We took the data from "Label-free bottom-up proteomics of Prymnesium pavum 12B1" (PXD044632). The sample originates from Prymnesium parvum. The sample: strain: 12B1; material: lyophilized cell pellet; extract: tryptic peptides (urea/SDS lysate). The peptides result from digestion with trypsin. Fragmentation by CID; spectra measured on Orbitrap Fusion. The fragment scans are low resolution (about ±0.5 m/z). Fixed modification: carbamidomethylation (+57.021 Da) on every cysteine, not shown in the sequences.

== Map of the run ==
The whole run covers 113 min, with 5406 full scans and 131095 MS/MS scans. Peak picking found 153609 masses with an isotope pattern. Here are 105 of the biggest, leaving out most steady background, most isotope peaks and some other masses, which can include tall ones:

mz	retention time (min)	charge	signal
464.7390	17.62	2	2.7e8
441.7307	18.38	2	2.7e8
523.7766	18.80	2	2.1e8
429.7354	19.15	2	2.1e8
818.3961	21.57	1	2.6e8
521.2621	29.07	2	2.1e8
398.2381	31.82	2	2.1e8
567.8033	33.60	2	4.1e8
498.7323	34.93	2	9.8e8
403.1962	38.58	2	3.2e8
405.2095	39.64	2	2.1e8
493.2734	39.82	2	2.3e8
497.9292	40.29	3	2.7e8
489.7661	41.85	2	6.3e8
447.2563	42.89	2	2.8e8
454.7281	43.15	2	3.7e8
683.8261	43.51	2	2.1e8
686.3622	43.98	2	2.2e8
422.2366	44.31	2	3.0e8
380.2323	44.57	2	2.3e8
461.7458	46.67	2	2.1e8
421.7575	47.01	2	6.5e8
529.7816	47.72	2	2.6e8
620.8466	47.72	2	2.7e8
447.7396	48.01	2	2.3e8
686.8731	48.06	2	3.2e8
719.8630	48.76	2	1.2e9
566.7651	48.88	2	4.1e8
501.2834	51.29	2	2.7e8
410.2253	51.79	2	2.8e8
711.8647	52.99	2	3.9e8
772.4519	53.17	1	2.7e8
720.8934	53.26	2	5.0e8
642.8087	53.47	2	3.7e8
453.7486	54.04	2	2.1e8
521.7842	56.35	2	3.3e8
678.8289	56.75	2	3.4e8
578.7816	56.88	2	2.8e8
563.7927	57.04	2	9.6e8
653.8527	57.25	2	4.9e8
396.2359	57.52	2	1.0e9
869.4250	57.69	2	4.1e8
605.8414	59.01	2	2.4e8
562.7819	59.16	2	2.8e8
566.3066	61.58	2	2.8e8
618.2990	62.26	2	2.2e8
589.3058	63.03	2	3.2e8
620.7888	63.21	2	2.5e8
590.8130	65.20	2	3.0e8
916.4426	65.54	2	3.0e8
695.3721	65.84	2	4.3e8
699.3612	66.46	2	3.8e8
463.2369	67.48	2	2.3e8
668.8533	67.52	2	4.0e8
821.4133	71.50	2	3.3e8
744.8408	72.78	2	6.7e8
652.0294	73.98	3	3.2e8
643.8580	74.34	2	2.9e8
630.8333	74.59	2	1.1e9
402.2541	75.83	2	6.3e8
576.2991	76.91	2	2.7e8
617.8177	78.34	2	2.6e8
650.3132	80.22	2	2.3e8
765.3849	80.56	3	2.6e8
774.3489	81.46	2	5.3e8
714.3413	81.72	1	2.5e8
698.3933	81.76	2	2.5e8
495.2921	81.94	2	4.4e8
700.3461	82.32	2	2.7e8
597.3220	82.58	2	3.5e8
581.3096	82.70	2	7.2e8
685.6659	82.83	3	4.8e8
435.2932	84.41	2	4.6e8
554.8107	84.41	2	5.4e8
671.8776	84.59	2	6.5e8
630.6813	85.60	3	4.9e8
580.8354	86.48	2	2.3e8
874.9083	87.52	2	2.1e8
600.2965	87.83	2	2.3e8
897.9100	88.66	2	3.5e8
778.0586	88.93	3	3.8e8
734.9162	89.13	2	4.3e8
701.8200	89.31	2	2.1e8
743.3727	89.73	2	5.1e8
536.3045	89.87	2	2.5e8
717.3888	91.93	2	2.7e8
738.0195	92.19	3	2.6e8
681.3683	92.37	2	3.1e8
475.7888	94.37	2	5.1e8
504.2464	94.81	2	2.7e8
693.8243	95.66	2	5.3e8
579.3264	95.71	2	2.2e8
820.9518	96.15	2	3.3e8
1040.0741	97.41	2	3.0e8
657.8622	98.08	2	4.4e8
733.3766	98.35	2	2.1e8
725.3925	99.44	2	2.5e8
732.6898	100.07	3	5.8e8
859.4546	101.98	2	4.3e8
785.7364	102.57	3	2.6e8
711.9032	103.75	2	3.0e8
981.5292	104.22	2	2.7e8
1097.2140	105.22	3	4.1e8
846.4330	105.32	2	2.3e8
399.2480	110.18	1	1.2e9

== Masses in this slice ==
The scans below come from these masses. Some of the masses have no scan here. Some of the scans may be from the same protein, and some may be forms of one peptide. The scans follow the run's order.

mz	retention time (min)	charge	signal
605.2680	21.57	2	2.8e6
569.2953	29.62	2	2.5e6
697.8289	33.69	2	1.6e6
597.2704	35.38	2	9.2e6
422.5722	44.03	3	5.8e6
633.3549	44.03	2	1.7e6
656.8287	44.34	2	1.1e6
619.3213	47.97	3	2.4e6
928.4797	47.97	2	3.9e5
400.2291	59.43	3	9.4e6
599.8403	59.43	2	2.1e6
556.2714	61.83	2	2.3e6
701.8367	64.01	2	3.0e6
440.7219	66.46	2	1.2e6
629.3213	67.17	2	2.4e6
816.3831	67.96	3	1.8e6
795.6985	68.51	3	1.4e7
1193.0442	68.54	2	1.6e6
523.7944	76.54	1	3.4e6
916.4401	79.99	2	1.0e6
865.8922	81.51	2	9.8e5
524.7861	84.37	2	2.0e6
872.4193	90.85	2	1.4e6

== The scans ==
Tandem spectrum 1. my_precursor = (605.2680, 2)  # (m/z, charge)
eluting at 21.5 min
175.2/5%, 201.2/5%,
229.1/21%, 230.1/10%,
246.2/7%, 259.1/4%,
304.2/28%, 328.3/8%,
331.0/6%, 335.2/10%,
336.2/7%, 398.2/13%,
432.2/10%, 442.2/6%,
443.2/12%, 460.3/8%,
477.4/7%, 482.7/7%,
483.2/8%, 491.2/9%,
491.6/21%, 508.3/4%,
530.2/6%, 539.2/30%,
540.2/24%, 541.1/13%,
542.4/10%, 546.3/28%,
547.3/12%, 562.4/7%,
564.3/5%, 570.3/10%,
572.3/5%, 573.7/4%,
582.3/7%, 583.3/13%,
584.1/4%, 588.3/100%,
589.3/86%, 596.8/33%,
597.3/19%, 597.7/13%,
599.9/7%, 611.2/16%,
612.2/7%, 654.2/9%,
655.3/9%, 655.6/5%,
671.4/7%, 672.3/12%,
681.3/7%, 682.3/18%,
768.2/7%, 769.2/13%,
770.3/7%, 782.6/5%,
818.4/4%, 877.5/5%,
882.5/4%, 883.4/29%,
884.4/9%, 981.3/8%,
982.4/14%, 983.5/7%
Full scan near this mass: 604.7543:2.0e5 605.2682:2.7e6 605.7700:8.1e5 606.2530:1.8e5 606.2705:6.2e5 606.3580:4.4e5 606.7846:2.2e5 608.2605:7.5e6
Interpreted peaks:
175.2 y1 +R
335.2 y2 +C
539.2 y4 +GM(ox)
681.3 y6 +AA
768.2 y7 +S
882.5 y8 +N
981.3 y9 +V
491.2 y9^2+
229.1 b2 +VE
328.3 b3 +V
442.2 b4 +N
671.4 b7 +SAA
582.3 b6-H2O
583.3 b6-NH3
654.2 b7-NH3
201.2 a2
584.1 b6-NH3 13C
Possible peptides:
- VEVNSAAGM(ox)CR: very high

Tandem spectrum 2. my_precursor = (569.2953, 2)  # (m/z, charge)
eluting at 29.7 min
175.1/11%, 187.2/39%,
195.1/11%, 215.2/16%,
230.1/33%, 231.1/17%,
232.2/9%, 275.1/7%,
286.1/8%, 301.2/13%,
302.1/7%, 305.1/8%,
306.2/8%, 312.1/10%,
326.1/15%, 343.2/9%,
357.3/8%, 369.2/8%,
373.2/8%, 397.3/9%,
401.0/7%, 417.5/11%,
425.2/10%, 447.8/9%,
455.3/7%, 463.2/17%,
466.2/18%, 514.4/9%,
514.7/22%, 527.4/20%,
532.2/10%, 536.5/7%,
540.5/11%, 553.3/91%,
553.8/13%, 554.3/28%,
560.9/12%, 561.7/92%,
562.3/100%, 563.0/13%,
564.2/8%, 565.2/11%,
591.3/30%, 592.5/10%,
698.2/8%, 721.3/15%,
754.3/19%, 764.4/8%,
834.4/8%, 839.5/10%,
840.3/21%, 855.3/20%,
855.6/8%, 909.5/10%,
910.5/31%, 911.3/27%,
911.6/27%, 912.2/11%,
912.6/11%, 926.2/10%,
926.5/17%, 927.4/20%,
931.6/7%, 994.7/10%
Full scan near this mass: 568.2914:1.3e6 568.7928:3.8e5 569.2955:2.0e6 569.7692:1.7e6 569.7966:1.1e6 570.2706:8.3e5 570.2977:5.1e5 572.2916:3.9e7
Interpreted peaks: no assignments
Possible peptides: no peptide assigned

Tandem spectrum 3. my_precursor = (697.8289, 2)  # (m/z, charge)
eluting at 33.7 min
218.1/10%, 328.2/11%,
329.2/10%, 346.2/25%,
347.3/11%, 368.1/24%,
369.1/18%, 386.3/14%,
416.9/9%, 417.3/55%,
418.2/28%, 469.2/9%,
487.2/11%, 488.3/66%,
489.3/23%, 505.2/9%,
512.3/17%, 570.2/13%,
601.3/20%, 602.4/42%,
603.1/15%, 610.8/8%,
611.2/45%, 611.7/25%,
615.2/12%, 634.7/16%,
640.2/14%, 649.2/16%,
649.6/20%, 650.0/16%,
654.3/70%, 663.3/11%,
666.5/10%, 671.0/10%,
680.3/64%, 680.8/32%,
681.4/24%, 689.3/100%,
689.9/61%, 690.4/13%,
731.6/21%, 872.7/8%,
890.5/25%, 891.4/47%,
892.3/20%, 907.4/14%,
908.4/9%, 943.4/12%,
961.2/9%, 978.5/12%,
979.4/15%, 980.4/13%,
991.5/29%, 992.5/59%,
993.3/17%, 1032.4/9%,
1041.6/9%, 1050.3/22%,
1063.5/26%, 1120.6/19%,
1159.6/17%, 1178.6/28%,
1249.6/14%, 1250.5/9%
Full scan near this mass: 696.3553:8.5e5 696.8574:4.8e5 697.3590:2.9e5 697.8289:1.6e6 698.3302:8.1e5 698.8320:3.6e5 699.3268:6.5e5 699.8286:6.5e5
Interpreted peaks:
218.1 y2 +AK
346.2 y3 +Q
417.3 y4 +A
488.3 y5 +A
601.3 y6 +I
890.5 y8 +CE
991.5 y9 +T
611.2 y12^2+ +TGA
654.3 y13^2+ +S
505.2 b6
907.4 b9 +CEI
978.5 b10 +A
328.2 y3-H2O
386.3 b5-H2O
487.2 b6-H2O
1159.6 b12-H2O
689.3 p-H2O^2+
489.3 y5 13C
908.4 b9 13C
Possible peptides:
- SSTGATCEIAAQAK: very high

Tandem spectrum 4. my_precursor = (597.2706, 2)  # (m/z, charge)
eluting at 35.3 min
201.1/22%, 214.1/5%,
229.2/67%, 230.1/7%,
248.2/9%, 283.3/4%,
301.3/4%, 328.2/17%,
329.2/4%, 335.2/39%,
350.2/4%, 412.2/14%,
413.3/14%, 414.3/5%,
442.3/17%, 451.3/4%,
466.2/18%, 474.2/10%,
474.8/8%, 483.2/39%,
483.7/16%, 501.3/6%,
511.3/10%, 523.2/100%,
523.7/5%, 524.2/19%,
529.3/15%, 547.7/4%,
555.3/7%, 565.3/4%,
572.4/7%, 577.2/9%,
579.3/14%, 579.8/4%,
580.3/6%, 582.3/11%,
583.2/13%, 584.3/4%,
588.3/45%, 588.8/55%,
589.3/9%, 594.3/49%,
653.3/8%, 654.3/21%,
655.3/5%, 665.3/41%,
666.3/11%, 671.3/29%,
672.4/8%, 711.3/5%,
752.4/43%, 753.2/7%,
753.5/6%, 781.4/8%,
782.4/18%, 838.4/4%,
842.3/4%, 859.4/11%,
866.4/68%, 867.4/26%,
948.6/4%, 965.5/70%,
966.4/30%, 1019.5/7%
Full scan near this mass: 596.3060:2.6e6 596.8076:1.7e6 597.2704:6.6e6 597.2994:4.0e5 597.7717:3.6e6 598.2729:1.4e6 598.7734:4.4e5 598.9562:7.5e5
Against scan 1, the neutral mass is about 15.99 Da lighter. Shared peaks include that scan's b2, b3, b4, b7 and y2. Moved by the same mass: that scan's y4 to 523.2, y6 to 665.3, y7 to 752.4, y8 to 866.4, y9 to 965.5.
Interpreted peaks:
335.2 y2 +CR
466.2 y3 +M
523.2 y4 +G
594.3 y5 +A
665.3 y6 +A
752.4 y7 +S
866.4 y8 +N
965.5 y9 +V
483.2 y9^2+
547.7 y10^2+ +E
229.2 b2 +VE
328.2 b3 +V
442.3 b4 +N
529.3 b5 +S
671.3 b7 +AA
859.4 b9 +GM
1019.5 b10 +C
577.2 y5-NH3
474.2 y9-H2O^2+
511.3 b5-H2O
582.3 b6-H2O
583.2 b6-NH3
653.3 b7-H2O
654.3 b7-NH3
711.3 b8-NH3
201.1 a2
501.3 a5
572.4 a6
588.8 p-H2O^2+
584.3 b6-NH3 13C
655.3 b7-NH3 13C
666.3 y6 13C
672.4 b7 13C
753.2 y7 13C
867.4 y8 13C
966.4 y9 13C
Possible peptides:
- VEVNSAAGMCR: very high

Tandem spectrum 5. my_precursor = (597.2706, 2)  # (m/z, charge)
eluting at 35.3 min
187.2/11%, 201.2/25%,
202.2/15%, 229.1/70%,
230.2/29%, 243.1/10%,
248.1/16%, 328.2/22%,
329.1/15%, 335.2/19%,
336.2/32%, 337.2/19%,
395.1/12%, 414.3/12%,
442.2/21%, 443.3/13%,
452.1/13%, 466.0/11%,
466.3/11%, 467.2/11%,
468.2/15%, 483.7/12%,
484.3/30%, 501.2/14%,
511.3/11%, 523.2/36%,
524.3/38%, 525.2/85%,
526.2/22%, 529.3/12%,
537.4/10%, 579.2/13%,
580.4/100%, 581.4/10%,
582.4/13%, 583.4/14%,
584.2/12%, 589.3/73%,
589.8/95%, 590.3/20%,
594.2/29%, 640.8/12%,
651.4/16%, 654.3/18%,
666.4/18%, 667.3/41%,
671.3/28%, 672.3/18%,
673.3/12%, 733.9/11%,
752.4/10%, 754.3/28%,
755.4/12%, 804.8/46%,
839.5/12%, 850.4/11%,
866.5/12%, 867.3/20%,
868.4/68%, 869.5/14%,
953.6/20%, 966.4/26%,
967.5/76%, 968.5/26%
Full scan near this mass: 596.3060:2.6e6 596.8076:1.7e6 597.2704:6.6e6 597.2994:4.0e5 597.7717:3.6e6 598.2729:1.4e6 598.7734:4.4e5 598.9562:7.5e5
Same precursor as scan 4 and at about the same time. Recurring here: that scan's b5, b7, y2, y3, y4, y5, y7 and y8.
Interpreted peaks:
335.2 y2 +CR
466.3 y3 +M
523.2 y4 +G
594.2 y5 +A
752.4 y7 +SA
866.5 y8 +N
229.1 b2 +VE
328.2 b3 +V
442.2 b4 +N
529.3 b5 +S
671.3 b7 +AA
511.3 b5-H2O
654.3 b7-NH3
201.2 a2
414.3 a4
Possible peptides:
- VEVNSAAGMCR: very high

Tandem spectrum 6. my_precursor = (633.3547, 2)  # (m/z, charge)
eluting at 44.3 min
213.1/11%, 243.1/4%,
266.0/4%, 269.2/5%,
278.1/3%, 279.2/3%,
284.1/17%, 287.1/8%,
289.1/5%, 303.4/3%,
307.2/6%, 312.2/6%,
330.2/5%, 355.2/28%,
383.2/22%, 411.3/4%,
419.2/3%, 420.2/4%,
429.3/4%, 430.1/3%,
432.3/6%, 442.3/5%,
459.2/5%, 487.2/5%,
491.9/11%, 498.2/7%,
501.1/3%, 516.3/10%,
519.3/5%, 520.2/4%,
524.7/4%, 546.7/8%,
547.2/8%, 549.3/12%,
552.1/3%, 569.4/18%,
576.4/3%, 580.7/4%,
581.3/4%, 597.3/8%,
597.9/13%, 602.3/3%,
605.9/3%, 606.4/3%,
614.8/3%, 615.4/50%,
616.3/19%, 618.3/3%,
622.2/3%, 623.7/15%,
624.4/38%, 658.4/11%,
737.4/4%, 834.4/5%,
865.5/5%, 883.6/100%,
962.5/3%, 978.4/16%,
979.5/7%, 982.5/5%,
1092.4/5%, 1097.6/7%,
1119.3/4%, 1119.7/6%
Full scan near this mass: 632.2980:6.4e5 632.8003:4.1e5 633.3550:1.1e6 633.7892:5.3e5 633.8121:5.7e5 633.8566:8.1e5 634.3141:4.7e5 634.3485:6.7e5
Interpreted peaks:
432.3 y4
658.4 y6 +PE
883.6 y8 +PK
442.3 y8^2+
982.5 y9 +V
491.9 y9^2+
1097.6 y10 +D
549.3 y10^2+
597.9 y11^2+ +P
284.1 b3 +APD
383.2 b4 +V
834.4 b8
1119.7 b11 +LTA
865.5 y8-H2O
266.0 b3-H2O
355.2 a4
624.4 p-H2O^2+
Possible peptides:
- APDVPKPELTAK: very high

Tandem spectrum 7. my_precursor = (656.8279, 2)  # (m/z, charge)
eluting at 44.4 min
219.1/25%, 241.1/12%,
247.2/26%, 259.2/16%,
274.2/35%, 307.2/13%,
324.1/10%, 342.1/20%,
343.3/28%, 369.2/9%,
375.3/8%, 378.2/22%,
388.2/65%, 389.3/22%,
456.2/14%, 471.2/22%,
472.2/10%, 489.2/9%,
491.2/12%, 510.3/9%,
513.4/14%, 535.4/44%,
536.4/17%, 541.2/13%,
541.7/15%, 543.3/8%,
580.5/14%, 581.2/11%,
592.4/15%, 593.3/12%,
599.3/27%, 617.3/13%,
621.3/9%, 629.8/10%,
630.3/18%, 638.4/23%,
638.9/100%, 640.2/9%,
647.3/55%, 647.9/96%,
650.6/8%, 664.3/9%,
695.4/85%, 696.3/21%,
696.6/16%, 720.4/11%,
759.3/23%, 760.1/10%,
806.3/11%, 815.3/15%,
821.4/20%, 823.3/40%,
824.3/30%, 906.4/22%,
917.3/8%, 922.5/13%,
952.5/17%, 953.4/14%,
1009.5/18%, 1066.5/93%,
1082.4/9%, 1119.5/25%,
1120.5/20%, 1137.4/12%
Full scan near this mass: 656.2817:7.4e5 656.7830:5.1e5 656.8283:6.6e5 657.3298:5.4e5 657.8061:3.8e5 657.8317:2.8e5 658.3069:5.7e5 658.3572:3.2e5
Interpreted peaks:
307.2 y2 +CK
378.2 y3 +A
491.2 y4 +L
592.4 y5 +T
720.4 y6 +Q
821.4 y7 +T
922.5 y8 +T
1009.5 y9 +S
1066.5 y10 +G
247.2 b2 +FV
219.1 a2
647.9 p-H2O^2+
Possible peptides:
- FVGSTTQTLACK: very high

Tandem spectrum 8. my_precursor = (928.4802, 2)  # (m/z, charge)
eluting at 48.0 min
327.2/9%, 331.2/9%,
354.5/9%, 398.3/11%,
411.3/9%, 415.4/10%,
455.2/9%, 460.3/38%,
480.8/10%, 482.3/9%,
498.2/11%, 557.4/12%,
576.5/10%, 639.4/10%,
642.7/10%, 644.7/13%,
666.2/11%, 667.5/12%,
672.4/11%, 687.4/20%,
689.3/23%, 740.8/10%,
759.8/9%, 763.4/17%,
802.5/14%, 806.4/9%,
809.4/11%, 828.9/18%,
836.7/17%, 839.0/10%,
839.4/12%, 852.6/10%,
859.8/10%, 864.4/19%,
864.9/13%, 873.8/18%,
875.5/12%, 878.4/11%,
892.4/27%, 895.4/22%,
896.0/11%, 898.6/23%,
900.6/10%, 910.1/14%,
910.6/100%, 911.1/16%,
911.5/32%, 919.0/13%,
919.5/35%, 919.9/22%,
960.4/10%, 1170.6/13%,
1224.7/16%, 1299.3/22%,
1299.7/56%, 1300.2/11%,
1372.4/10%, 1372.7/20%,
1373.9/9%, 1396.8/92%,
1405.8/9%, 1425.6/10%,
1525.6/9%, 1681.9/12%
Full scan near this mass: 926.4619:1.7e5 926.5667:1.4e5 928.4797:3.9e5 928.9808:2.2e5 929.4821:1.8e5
Interpreted peaks:
331.2 y3 +VGR
460.3 y4 +E
689.3 y7 +GGD
802.5 y8 +L
960.4 y10 +AS
480.8 y10^2+
1299.7 y13 +PNQ
557.4 b5
1224.7 b12
1396.8 b14 +GD
1681.9 b17 +EVG
672.4 y7-NH3
919.5 p-H2O^2+
Possible peptides:
- ILSSRPNQASLGGDEVGR: high

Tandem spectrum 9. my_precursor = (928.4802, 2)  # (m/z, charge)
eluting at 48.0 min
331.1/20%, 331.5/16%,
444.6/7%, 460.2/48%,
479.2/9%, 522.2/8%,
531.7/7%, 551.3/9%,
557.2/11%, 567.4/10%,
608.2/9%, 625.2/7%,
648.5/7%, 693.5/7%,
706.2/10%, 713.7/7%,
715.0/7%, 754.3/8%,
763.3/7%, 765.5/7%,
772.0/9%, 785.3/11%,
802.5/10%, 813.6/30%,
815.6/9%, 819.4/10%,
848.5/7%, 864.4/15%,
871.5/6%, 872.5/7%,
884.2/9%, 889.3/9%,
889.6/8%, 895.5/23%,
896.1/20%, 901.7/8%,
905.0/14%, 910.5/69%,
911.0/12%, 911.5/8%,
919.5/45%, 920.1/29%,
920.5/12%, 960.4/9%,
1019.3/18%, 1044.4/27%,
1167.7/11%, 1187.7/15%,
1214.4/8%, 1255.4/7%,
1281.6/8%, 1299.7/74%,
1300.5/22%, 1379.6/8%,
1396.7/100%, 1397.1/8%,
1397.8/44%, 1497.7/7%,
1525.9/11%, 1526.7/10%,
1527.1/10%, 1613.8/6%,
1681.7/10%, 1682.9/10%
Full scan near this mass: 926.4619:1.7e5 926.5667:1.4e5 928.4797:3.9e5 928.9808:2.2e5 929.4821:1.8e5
The same precursor as scan 8 and at about the same time. Shared peaks include that scan's b14, b17, y3, y4, y8, y10 and y13.
Interpreted peaks:
331.1 y3 +VGR
460.2 y4 +E
802.5 y8
889.3 y9 +S
960.4 y10 +A
1299.7 y13 +PNQ
772.0 y15^2+ +SR
815.6 y16^2+ +S
1167.7 b11
1396.7 b14 +GGD
1525.9 b15 +E
1681.7 b17 +VG
785.3 y8-NH3
871.5 y9-H2O
872.5 y9-NH3
1379.6 b14-NH3
1497.7 a15
557.2 b5 or y5-H2O
919.5 p-H2O^2+
1300.5 y13 13C
1526.7 b15 13C
1682.9 b17 13C
Possible peptides:
- ILSSRPNQASLGGDEVGR: very high

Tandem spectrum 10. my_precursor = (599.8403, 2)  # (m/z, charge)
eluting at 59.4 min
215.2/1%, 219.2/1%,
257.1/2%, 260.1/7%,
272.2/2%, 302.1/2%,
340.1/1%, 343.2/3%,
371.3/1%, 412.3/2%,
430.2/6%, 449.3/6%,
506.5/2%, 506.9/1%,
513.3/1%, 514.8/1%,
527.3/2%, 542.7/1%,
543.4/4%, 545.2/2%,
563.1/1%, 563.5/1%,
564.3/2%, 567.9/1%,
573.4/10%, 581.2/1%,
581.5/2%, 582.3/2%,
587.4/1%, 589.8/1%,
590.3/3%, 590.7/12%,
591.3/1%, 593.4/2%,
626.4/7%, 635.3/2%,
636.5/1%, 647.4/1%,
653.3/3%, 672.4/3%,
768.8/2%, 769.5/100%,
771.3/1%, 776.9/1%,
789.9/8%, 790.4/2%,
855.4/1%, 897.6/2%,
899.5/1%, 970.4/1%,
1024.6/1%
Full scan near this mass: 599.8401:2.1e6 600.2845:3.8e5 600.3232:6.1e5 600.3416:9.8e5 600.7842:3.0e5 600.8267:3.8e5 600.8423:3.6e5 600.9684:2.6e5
Interpreted peaks:
573.4 y5
672.4 y6 +V
769.5 y7 +P
449.3 y8^2+ +K
543.4 y10^2+ +GM
302.1 b3 +LGM
430.2 b4 +K
527.3 b5 +P
626.4 b6 +V
412.3 b4-H2O
590.7 p-H2O^2+
Possible peptides:
- LGMKPVPGIMR: very high

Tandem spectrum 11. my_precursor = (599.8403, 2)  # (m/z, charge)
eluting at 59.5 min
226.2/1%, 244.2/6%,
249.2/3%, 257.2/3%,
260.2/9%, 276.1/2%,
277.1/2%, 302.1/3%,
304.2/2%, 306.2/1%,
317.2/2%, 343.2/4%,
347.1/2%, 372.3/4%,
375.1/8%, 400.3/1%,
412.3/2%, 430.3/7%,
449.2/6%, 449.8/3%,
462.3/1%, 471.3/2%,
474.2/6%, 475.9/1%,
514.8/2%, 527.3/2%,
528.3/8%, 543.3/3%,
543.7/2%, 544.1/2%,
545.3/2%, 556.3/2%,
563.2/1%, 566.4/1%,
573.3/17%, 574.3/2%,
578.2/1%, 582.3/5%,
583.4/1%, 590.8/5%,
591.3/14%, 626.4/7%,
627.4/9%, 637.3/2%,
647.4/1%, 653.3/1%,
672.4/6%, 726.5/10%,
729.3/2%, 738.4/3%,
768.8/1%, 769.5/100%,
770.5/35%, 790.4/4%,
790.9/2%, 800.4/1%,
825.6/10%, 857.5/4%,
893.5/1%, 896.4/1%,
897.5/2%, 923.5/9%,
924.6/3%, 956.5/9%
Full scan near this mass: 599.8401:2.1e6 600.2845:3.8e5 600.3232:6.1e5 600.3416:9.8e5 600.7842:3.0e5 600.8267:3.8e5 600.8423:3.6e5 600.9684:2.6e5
The same precursor as scan 10 and at about the same time. The peaks in common include that scan's b3, b4, b6, y5, y6 and y7.
Interpreted peaks:
573.3 y5
672.4 y6 +V
769.5 y7 +P
897.5 y8 +K
514.8 y9^2+ +M
302.1 b3 +LGM
430.3 b4 +K
626.4 b6 +PV
412.3 b4-H2O
574.3 y5 13C
770.5 y7 13C
Possible peptides:
- LGMKPVPGIMR: very high

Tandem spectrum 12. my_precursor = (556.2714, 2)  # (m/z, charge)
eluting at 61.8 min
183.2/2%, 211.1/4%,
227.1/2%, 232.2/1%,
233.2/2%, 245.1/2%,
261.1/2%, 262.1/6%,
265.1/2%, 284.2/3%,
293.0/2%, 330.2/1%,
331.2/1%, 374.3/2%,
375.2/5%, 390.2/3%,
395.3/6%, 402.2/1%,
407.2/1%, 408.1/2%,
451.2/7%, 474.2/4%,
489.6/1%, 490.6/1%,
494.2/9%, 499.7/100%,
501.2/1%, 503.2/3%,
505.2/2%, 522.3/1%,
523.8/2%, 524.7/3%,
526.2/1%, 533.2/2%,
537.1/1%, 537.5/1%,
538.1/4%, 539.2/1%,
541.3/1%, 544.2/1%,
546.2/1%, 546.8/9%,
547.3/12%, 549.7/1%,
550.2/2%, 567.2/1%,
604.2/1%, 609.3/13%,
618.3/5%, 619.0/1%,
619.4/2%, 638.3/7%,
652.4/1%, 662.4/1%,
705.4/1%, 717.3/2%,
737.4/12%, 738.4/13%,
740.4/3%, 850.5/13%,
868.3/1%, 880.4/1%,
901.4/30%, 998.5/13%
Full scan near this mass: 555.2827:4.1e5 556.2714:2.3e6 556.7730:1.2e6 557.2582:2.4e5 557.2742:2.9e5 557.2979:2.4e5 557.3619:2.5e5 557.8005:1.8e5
Interpreted peaks:
395.3 y3 +YGR
494.2 y4 +V
609.3 y5 +D
738.4 y6 +E
901.4 y7 +Y
451.2 y7^2+
998.5 y8 +P
499.7 y8^2+
211.1 b2 +IP
374.3 b3 +Y
503.2 b4 +E
618.3 b5 +D
183.2 a2
547.3 p-H2O^2+
Possible peptides:
- IPYEDVYGR: very high

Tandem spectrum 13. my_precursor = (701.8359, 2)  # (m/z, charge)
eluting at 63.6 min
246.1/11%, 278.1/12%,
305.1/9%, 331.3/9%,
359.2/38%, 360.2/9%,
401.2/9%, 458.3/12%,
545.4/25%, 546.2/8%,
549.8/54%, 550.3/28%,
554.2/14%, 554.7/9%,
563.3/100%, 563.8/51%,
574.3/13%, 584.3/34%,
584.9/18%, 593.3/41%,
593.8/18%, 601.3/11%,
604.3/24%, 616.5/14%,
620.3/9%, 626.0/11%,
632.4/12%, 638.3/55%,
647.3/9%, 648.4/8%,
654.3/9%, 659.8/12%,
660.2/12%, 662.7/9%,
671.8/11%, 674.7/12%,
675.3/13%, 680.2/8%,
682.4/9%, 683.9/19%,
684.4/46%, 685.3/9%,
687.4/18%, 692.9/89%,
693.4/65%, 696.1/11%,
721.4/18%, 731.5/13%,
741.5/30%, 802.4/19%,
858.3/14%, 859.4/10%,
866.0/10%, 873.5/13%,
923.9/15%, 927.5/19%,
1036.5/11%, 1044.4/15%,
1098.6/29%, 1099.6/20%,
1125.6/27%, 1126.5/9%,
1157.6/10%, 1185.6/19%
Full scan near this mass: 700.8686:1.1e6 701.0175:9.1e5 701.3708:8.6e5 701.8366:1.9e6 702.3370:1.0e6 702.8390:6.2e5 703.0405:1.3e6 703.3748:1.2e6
Interpreted peaks:
246.1 y2 +AR
359.2 y3 +L
458.3 y4 +V
545.4 y5 +S
616.5 y6 +A
687.4 y7 +A
802.4 y8 +D
873.5 y9 +A
1098.6 y11 +PQ
549.8 y11^2+
1185.6 y12 +S
593.3 y12^2+
305.1 b3 +GCS
601.3 b6 +PQA
858.3 b9 +DAA
1044.4 b11 +SV
1157.6 b12 +L
584.3 y12-H2O^2+ or b6-NH3
692.9 p-H2O^2+
360.2 y3 13C
546.2 y5 13C
859.4 b9 13C
1099.6 y11 13C
Possible peptides:
- GCSPQADAASVLAR: very high

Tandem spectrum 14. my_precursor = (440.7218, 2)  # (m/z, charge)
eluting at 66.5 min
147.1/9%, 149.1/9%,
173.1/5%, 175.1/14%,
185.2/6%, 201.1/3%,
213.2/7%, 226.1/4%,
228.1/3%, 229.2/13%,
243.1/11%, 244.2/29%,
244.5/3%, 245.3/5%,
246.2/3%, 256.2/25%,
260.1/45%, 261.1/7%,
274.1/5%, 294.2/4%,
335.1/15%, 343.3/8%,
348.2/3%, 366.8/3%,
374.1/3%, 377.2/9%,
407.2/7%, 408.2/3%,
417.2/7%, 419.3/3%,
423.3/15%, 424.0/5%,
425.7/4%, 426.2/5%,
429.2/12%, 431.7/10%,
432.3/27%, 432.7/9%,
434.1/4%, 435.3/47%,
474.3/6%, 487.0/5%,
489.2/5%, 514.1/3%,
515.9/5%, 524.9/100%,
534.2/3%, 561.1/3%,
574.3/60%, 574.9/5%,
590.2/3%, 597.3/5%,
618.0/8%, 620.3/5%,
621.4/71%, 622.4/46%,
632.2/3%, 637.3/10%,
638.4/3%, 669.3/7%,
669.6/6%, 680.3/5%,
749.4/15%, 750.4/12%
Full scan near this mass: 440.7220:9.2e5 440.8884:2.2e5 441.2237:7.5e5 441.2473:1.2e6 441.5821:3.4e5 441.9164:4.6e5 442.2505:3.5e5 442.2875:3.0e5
Interpreted peaks:
147.1 y1 +K
244.2 y2 +P
343.3 y3 +V
474.3 y4 +M
621.4 y5 +F
749.4 y6 +Q
260.1 b2 +MQ
407.2 b3 +F
637.3 b5 +MV
226.1 y2-H2O
243.1 b2-NH3
620.3 b5-NH3
431.7 p-H2O^2+
638.4 b5 13C
Possible peptides:
- MQFMVPK: very high

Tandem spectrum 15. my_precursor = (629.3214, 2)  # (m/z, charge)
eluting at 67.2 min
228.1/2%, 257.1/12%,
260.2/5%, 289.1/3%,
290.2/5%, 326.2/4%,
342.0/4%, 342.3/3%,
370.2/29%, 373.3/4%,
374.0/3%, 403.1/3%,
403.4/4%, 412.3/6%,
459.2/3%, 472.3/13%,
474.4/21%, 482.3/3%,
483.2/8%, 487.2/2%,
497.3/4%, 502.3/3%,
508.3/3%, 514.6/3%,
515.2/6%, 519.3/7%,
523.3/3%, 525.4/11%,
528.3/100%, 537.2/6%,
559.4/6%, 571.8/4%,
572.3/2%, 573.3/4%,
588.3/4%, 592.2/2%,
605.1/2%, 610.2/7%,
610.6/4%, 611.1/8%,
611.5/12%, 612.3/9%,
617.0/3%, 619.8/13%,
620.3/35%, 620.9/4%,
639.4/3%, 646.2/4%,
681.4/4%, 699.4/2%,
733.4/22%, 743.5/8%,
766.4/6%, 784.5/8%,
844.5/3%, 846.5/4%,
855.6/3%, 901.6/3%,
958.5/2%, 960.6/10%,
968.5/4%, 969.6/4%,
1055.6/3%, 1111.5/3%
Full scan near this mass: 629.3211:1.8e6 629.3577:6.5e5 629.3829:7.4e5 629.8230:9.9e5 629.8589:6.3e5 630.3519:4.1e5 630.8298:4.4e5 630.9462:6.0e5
Interpreted peaks:
290.2 y2 +DR
403.4 y3 +I
474.4 y4 +A
573.3 y5 +V
743.5 y7 +LG
844.5 y8 +T
901.6 y9 +G
958.5 y10 +G
528.3 y11^2+ +P
571.8 y12^2+ +S
515.2 b6
784.5 b9 +LGV
855.6 b10 +A
968.5 b11 +I
497.3 b6-H2O
766.4 b9-H2O
487.2 a6
620.3 p-H2O^2+
Possible peptides:
- DSPGGTLGVAIDR: very high

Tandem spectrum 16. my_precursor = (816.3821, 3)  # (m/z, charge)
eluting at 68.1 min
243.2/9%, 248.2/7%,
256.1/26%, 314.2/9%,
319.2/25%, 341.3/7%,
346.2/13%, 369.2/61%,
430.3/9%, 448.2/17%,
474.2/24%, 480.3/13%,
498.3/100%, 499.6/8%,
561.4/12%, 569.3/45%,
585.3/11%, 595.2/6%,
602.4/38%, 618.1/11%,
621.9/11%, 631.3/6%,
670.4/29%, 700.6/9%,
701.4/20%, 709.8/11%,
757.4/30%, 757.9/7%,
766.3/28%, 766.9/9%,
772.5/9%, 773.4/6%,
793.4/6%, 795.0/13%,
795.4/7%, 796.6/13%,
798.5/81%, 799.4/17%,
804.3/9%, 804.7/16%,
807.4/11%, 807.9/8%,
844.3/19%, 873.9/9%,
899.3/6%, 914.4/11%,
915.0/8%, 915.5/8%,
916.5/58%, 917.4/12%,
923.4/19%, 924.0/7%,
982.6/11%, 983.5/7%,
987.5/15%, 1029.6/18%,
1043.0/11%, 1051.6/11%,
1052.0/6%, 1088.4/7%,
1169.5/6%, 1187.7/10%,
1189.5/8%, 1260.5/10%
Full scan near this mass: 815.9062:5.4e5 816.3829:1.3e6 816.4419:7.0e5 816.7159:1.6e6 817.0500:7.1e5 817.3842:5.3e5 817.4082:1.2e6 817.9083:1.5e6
Interpreted peaks:
346.2 y4
474.2 y5 +Q
602.4 y6 +Q
701.4 y7 +V
916.5 y9 +TN
1029.6 y10 +I
1187.7 y12 +GT
618.1 b6
844.3 b8 +PE
1088.4 b10 +PF
1189.5 b11 +T
595.2 b11^2+
1260.5 b12 +A
709.8 b14^2+ +GT
766.3 b15^2+ +I
873.9 b17^2+ +TN
987.5 b19^2+ +VQ
1051.6 b20^2+ +Q
798.5 y8-NH3
1169.5 y12-H2O
793.4 y16-H2O^2+
621.9 b12-H2O^2+
757.4 b15-H2O^2+
807.9 b16-H2O^2+
914.4 b18-H2O^2+
585.3 y6-NH3 or y12-H2O^2+
923.4 b9-H2O or b18^2+
799.4 y8-NH3 13C
917.4 y9 13C
Possible peptides:
- SGDKDDPEPFTAGTITNVQQGGGR: high

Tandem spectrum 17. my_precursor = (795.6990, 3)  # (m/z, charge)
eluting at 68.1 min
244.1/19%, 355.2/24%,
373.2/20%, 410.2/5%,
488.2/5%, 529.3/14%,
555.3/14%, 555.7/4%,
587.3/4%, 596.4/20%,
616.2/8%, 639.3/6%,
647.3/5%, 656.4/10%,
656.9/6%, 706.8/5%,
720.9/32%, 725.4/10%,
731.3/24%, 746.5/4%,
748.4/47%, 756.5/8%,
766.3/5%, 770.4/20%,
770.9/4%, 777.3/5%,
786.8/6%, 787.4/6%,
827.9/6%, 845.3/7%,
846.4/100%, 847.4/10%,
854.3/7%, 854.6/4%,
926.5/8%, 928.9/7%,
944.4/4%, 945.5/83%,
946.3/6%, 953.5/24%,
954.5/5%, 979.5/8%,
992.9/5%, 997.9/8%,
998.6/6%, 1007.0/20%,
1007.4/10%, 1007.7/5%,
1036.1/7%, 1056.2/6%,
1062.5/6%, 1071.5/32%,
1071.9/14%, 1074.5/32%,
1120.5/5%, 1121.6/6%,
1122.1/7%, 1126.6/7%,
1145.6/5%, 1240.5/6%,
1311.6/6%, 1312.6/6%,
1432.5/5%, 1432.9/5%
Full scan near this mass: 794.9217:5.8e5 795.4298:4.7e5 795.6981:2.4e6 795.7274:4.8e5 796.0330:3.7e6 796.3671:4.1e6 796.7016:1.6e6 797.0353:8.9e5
Interpreted peaks:
244.1 y2 +PK
373.2 y3 +E
529.3 y5 +GV
616.2 y6 +S
731.3 y7 +D
846.4 y8 +D
945.5 y9 +V
1074.5 y10 +E
1145.6 y11 +A
1432.5 y14 +GDD
1036.1 y20^2+
596.4 b6
725.4 b7 +E
953.5 b9 +EV
1240.5 b12 +GDD
1311.6 b13 +A
656.4 b13^2+
720.9 b14^2+ +E
770.4 b15^2+ +V
827.9 b16^2+ +D
928.9 b18^2+ +DS
1007.0 b20^2+ +GV
1071.5 b21^2+ +E
355.2 y3-H2O
647.3 b13-H2O^2+
997.9 b20-H2O^2+
1062.5 b21-H2O^2+
847.4 y8 13C
946.3 y9 13C
954.5 b9 13C
Possible peptides:
- ADKPAIEEVGDDAEVDDSGVEPK: very high

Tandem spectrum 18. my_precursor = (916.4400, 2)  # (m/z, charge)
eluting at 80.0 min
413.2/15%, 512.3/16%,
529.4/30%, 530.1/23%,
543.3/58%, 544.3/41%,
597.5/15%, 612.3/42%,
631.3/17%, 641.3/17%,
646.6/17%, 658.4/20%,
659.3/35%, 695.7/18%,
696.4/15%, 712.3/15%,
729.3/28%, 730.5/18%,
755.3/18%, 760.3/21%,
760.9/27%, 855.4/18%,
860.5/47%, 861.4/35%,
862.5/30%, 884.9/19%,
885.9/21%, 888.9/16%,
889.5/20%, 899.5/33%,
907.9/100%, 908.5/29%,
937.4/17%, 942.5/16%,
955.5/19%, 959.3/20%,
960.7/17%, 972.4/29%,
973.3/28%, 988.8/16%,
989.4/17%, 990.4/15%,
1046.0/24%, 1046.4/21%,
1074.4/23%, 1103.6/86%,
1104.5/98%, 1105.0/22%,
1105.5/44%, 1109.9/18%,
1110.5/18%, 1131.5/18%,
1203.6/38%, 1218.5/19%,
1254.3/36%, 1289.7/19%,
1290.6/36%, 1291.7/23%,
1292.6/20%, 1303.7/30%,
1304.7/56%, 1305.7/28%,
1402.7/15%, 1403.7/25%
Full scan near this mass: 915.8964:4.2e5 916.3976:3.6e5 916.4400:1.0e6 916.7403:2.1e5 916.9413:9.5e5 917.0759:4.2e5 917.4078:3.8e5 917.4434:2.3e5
Interpreted peaks:
543.3 y5
658.4 y6 +D
860.5 y8 +TT
1046.4 y10 +SV
1103.6 y11 +G
1303.7 y13 +TV
1402.7 y14 +V
529.4 b5
729.3 b7 +TV
972.4 b10 +GSV
1289.7 b13 +TTD
641.3 y6-NH3
942.5 y9-NH3
612.3 b6-H2O
855.4 b9-H2O
Possible peptides:
- WGGEVTVGSVTTDGPVDR: high

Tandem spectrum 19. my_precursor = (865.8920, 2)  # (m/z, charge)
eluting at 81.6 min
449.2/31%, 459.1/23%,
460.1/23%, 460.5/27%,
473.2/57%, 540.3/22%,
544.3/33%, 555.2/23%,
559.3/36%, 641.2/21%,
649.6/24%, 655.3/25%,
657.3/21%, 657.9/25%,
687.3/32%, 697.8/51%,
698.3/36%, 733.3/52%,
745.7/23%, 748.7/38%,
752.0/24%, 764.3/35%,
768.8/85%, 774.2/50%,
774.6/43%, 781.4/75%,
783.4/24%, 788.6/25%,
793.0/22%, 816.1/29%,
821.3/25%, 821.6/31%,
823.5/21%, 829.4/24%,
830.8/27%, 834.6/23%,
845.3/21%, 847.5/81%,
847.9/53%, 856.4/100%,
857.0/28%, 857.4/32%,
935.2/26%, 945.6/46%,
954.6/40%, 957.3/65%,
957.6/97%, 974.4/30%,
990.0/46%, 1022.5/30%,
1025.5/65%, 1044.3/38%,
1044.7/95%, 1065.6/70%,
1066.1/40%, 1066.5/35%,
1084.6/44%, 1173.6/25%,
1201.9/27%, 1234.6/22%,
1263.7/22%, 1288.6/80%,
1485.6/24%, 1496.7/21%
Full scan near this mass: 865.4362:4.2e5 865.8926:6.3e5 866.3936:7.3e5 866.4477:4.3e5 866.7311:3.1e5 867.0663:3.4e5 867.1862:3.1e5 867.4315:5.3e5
Interpreted peaks:
460.5 y3 +WVR
559.3 y4 +V
957.6 y8
1044.7 y9 +S
1173.6 y10 +E
1288.6 y11 +D
752.0 y13^2+ +DV
687.3 b6
774.2 b7 +S
1485.6 y13-NH3
540.3 b5-H2O
857.0 p-H2O^2+
Possible peptides:
- EVDVDESPDGEVWVR: very high

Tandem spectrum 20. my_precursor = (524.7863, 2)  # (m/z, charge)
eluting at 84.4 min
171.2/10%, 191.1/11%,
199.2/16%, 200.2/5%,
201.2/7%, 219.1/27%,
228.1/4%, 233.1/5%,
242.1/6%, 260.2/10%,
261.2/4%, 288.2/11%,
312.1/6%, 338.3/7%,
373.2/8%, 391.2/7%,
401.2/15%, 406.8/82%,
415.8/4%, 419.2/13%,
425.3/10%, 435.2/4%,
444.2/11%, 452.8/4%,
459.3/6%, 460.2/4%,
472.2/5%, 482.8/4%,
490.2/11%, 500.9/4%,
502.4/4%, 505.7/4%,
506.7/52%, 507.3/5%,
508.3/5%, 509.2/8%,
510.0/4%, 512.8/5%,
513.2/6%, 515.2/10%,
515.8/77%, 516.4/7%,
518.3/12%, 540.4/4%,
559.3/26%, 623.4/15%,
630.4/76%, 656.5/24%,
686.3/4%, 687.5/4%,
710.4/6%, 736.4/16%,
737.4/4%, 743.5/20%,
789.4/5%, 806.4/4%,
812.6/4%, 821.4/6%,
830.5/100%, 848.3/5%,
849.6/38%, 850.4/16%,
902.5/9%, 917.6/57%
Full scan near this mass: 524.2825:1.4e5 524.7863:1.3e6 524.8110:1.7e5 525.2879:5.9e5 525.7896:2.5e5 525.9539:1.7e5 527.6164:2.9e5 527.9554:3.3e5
Interpreted peaks:
260.2 y2 +LK
373.2 y3 +I
444.2 y4 +A
559.3 y5 +D
630.4 y6 +A
743.5 y7 +L
830.5 y8 +S
415.8 y8^2+
917.6 y9 +S
459.3 y9^2+
219.1 b2 +MS
419.2 b4 +SL
490.2 b5 +A
789.4 b8 +DAI
902.5 b9 +L
242.1 y2-H2O
406.8 y8-H2O^2+
201.2 b2-H2O
288.2 b3-H2O
401.2 b4-H2O
472.2 b5-H2O
191.1 a2
391.2 a4
515.8 p-H2O^2+
Possible peptides:
- MSSLADAILK: very high

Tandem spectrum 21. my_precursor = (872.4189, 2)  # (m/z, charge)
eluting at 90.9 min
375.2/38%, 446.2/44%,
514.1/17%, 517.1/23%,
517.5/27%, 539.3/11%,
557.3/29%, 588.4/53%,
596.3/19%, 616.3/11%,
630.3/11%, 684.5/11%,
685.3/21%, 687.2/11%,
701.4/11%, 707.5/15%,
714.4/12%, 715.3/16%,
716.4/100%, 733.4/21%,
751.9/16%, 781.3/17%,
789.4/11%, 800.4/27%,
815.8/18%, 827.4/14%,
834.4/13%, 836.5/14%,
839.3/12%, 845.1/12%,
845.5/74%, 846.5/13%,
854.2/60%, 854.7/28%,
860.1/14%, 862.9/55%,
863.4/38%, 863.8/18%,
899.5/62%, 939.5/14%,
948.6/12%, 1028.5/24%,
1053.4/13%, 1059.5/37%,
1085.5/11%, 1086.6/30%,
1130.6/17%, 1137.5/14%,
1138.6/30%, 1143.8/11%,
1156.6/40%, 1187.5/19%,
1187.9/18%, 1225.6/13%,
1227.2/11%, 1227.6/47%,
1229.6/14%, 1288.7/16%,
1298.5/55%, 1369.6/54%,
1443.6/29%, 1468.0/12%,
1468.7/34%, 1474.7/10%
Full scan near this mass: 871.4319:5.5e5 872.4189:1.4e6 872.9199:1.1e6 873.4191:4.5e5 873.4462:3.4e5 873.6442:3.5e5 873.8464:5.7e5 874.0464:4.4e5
Interpreted peaks:
375.2 y3 +VEK
446.2 y4 +A
517.5 y5 +A
588.4 y6 +A
716.4 y8 +GA
845.5 y9 +E
1059.5 y11 +DV
1130.6 y12 +A
1187.5 y13 +G
1288.7 y14 +T
1474.7 y16 +AD
815.8 y18^2+ +GV
557.3 b6
685.3 b8 +GA
800.4 b9 +D
899.5 b10 +V
1028.5 b11 +E
1085.5 b12 +G
1156.6 b13 +A
1227.6 b14 +A
1298.5 b15 +A
1369.6 b16 +A
1468.7 b17 +V
539.3 b6-H2O
596.3 b7-H2O
1138.6 b13-H2O
863.4 p-H2O^2+
846.5 y9 13C
Possible peptides:
- (ac)-AGVADTGADVEGAAAAVEK: very high

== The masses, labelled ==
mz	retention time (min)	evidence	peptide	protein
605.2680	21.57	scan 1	VEVNSAAGM(ox)CR	AP-2 complex subunit alpha (A0AB34JRK4)
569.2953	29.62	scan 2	unknown	-
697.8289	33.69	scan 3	SSTGATCEIAAQAK	MHD domain-containing protein (A0AB34K5U6)
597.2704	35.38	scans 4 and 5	VEVNSAAGMCR	AP-2 complex subunit alpha (A0AB34JRK4)
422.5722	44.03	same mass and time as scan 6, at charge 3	APDVPKPELTAK	NAC-A/B domain-containing protein (A0AB34JX86)
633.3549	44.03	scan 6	APDVPKPELTAK	NAC-A/B domain-containing protein (A0AB34JX86)
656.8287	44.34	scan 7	FVGSTTQTLACK	MHD domain-containing protein (A0AB34K5U6)
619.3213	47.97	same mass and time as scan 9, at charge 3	ILSSRPNQASLGGDEVGR	Uncharacterized protein (A0AB34JY42)
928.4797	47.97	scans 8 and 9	ILSSRPNQASLGGDEVGR	Uncharacterized protein (A0AB34JY42)
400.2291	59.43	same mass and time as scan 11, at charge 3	LGMKPVPGIMR	NAC-A/B domain-containing protein (A0AB34JX86)
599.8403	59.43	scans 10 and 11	LGMKPVPGIMR	NAC-A/B domain-containing protein (A0AB34JX86)
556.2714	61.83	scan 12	IPYEDVYGR	Uncharacterized protein (A0AB34JY42)
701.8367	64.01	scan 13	GCSPQADAASVLAR	AP-2 complex subunit alpha (A0AB34JRK4)
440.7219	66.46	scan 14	MQFMVPK	MHD domain-containing protein (A0AB34K5U6)
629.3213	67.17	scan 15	DSPGGTLGVAIDR	Uncharacterized protein (A0AB34JY42)
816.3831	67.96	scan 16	SGDKDDPEPFTAGTITNVQQGGGR	Uncharacterized protein (A0AB34JY42)
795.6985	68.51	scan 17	ADKPAIEEVGDDAEVDDSGVEPK	NAC-A/B domain-containing protein (A0AB34JX86)
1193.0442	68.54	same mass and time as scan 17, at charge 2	ADKPAIEEVGDDAEVDDSGVEPK	NAC-A/B domain-containing protein (A0AB34JX86)
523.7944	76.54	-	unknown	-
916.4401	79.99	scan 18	WGGEVTVGSVTTDGPVDR	Uncharacterized protein (A0AB34JY42)
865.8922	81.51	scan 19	EVDVDESPDGEVWVR	Uncharacterized protein (A0AB34JY42)
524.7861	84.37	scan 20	MSSLADAILK	Uncharacterized protein (A0AB34JY42)
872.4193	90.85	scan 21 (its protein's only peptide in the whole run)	(ac)-AGVADTGADVEGAAAAVEK	H(+)-exporting diphosphatase (A0AB34JKI8) (rests on one peptide)

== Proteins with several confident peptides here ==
- Scans 1, 4, 5 and 13: 2 peptides of AP-2 complex subunit alpha (AB1Y20_018415, A0AB34JRK4). These scans cover residues 938-962 of its 987 residues.
- Scans 3, 7 and 14: 3 peptides of MHD domain-containing protein (AB1Y20_010005, A0AB34K5U6). These scans cover residues 373-393 and 413-424 of its 487 residues.
- Scans 6, 10, 11 and 17: 3 peptides of NAC-A/B domain-containing protein (AB1Y20_015259, A0AB34JX86). These scans cover residues 57-67 and 119-153 of its 189 residues.
- Scans 8, 9, 12, 15, 16, 18, 19 and 20: 7 peptides of Uncharacterized protein (AB1Y20_020754, A0AB34JY42). These scans cover residues 13-36, 193-202, 708-716, 1063-1093, 1353-1367 and 1616-1633 of its 1771 residues.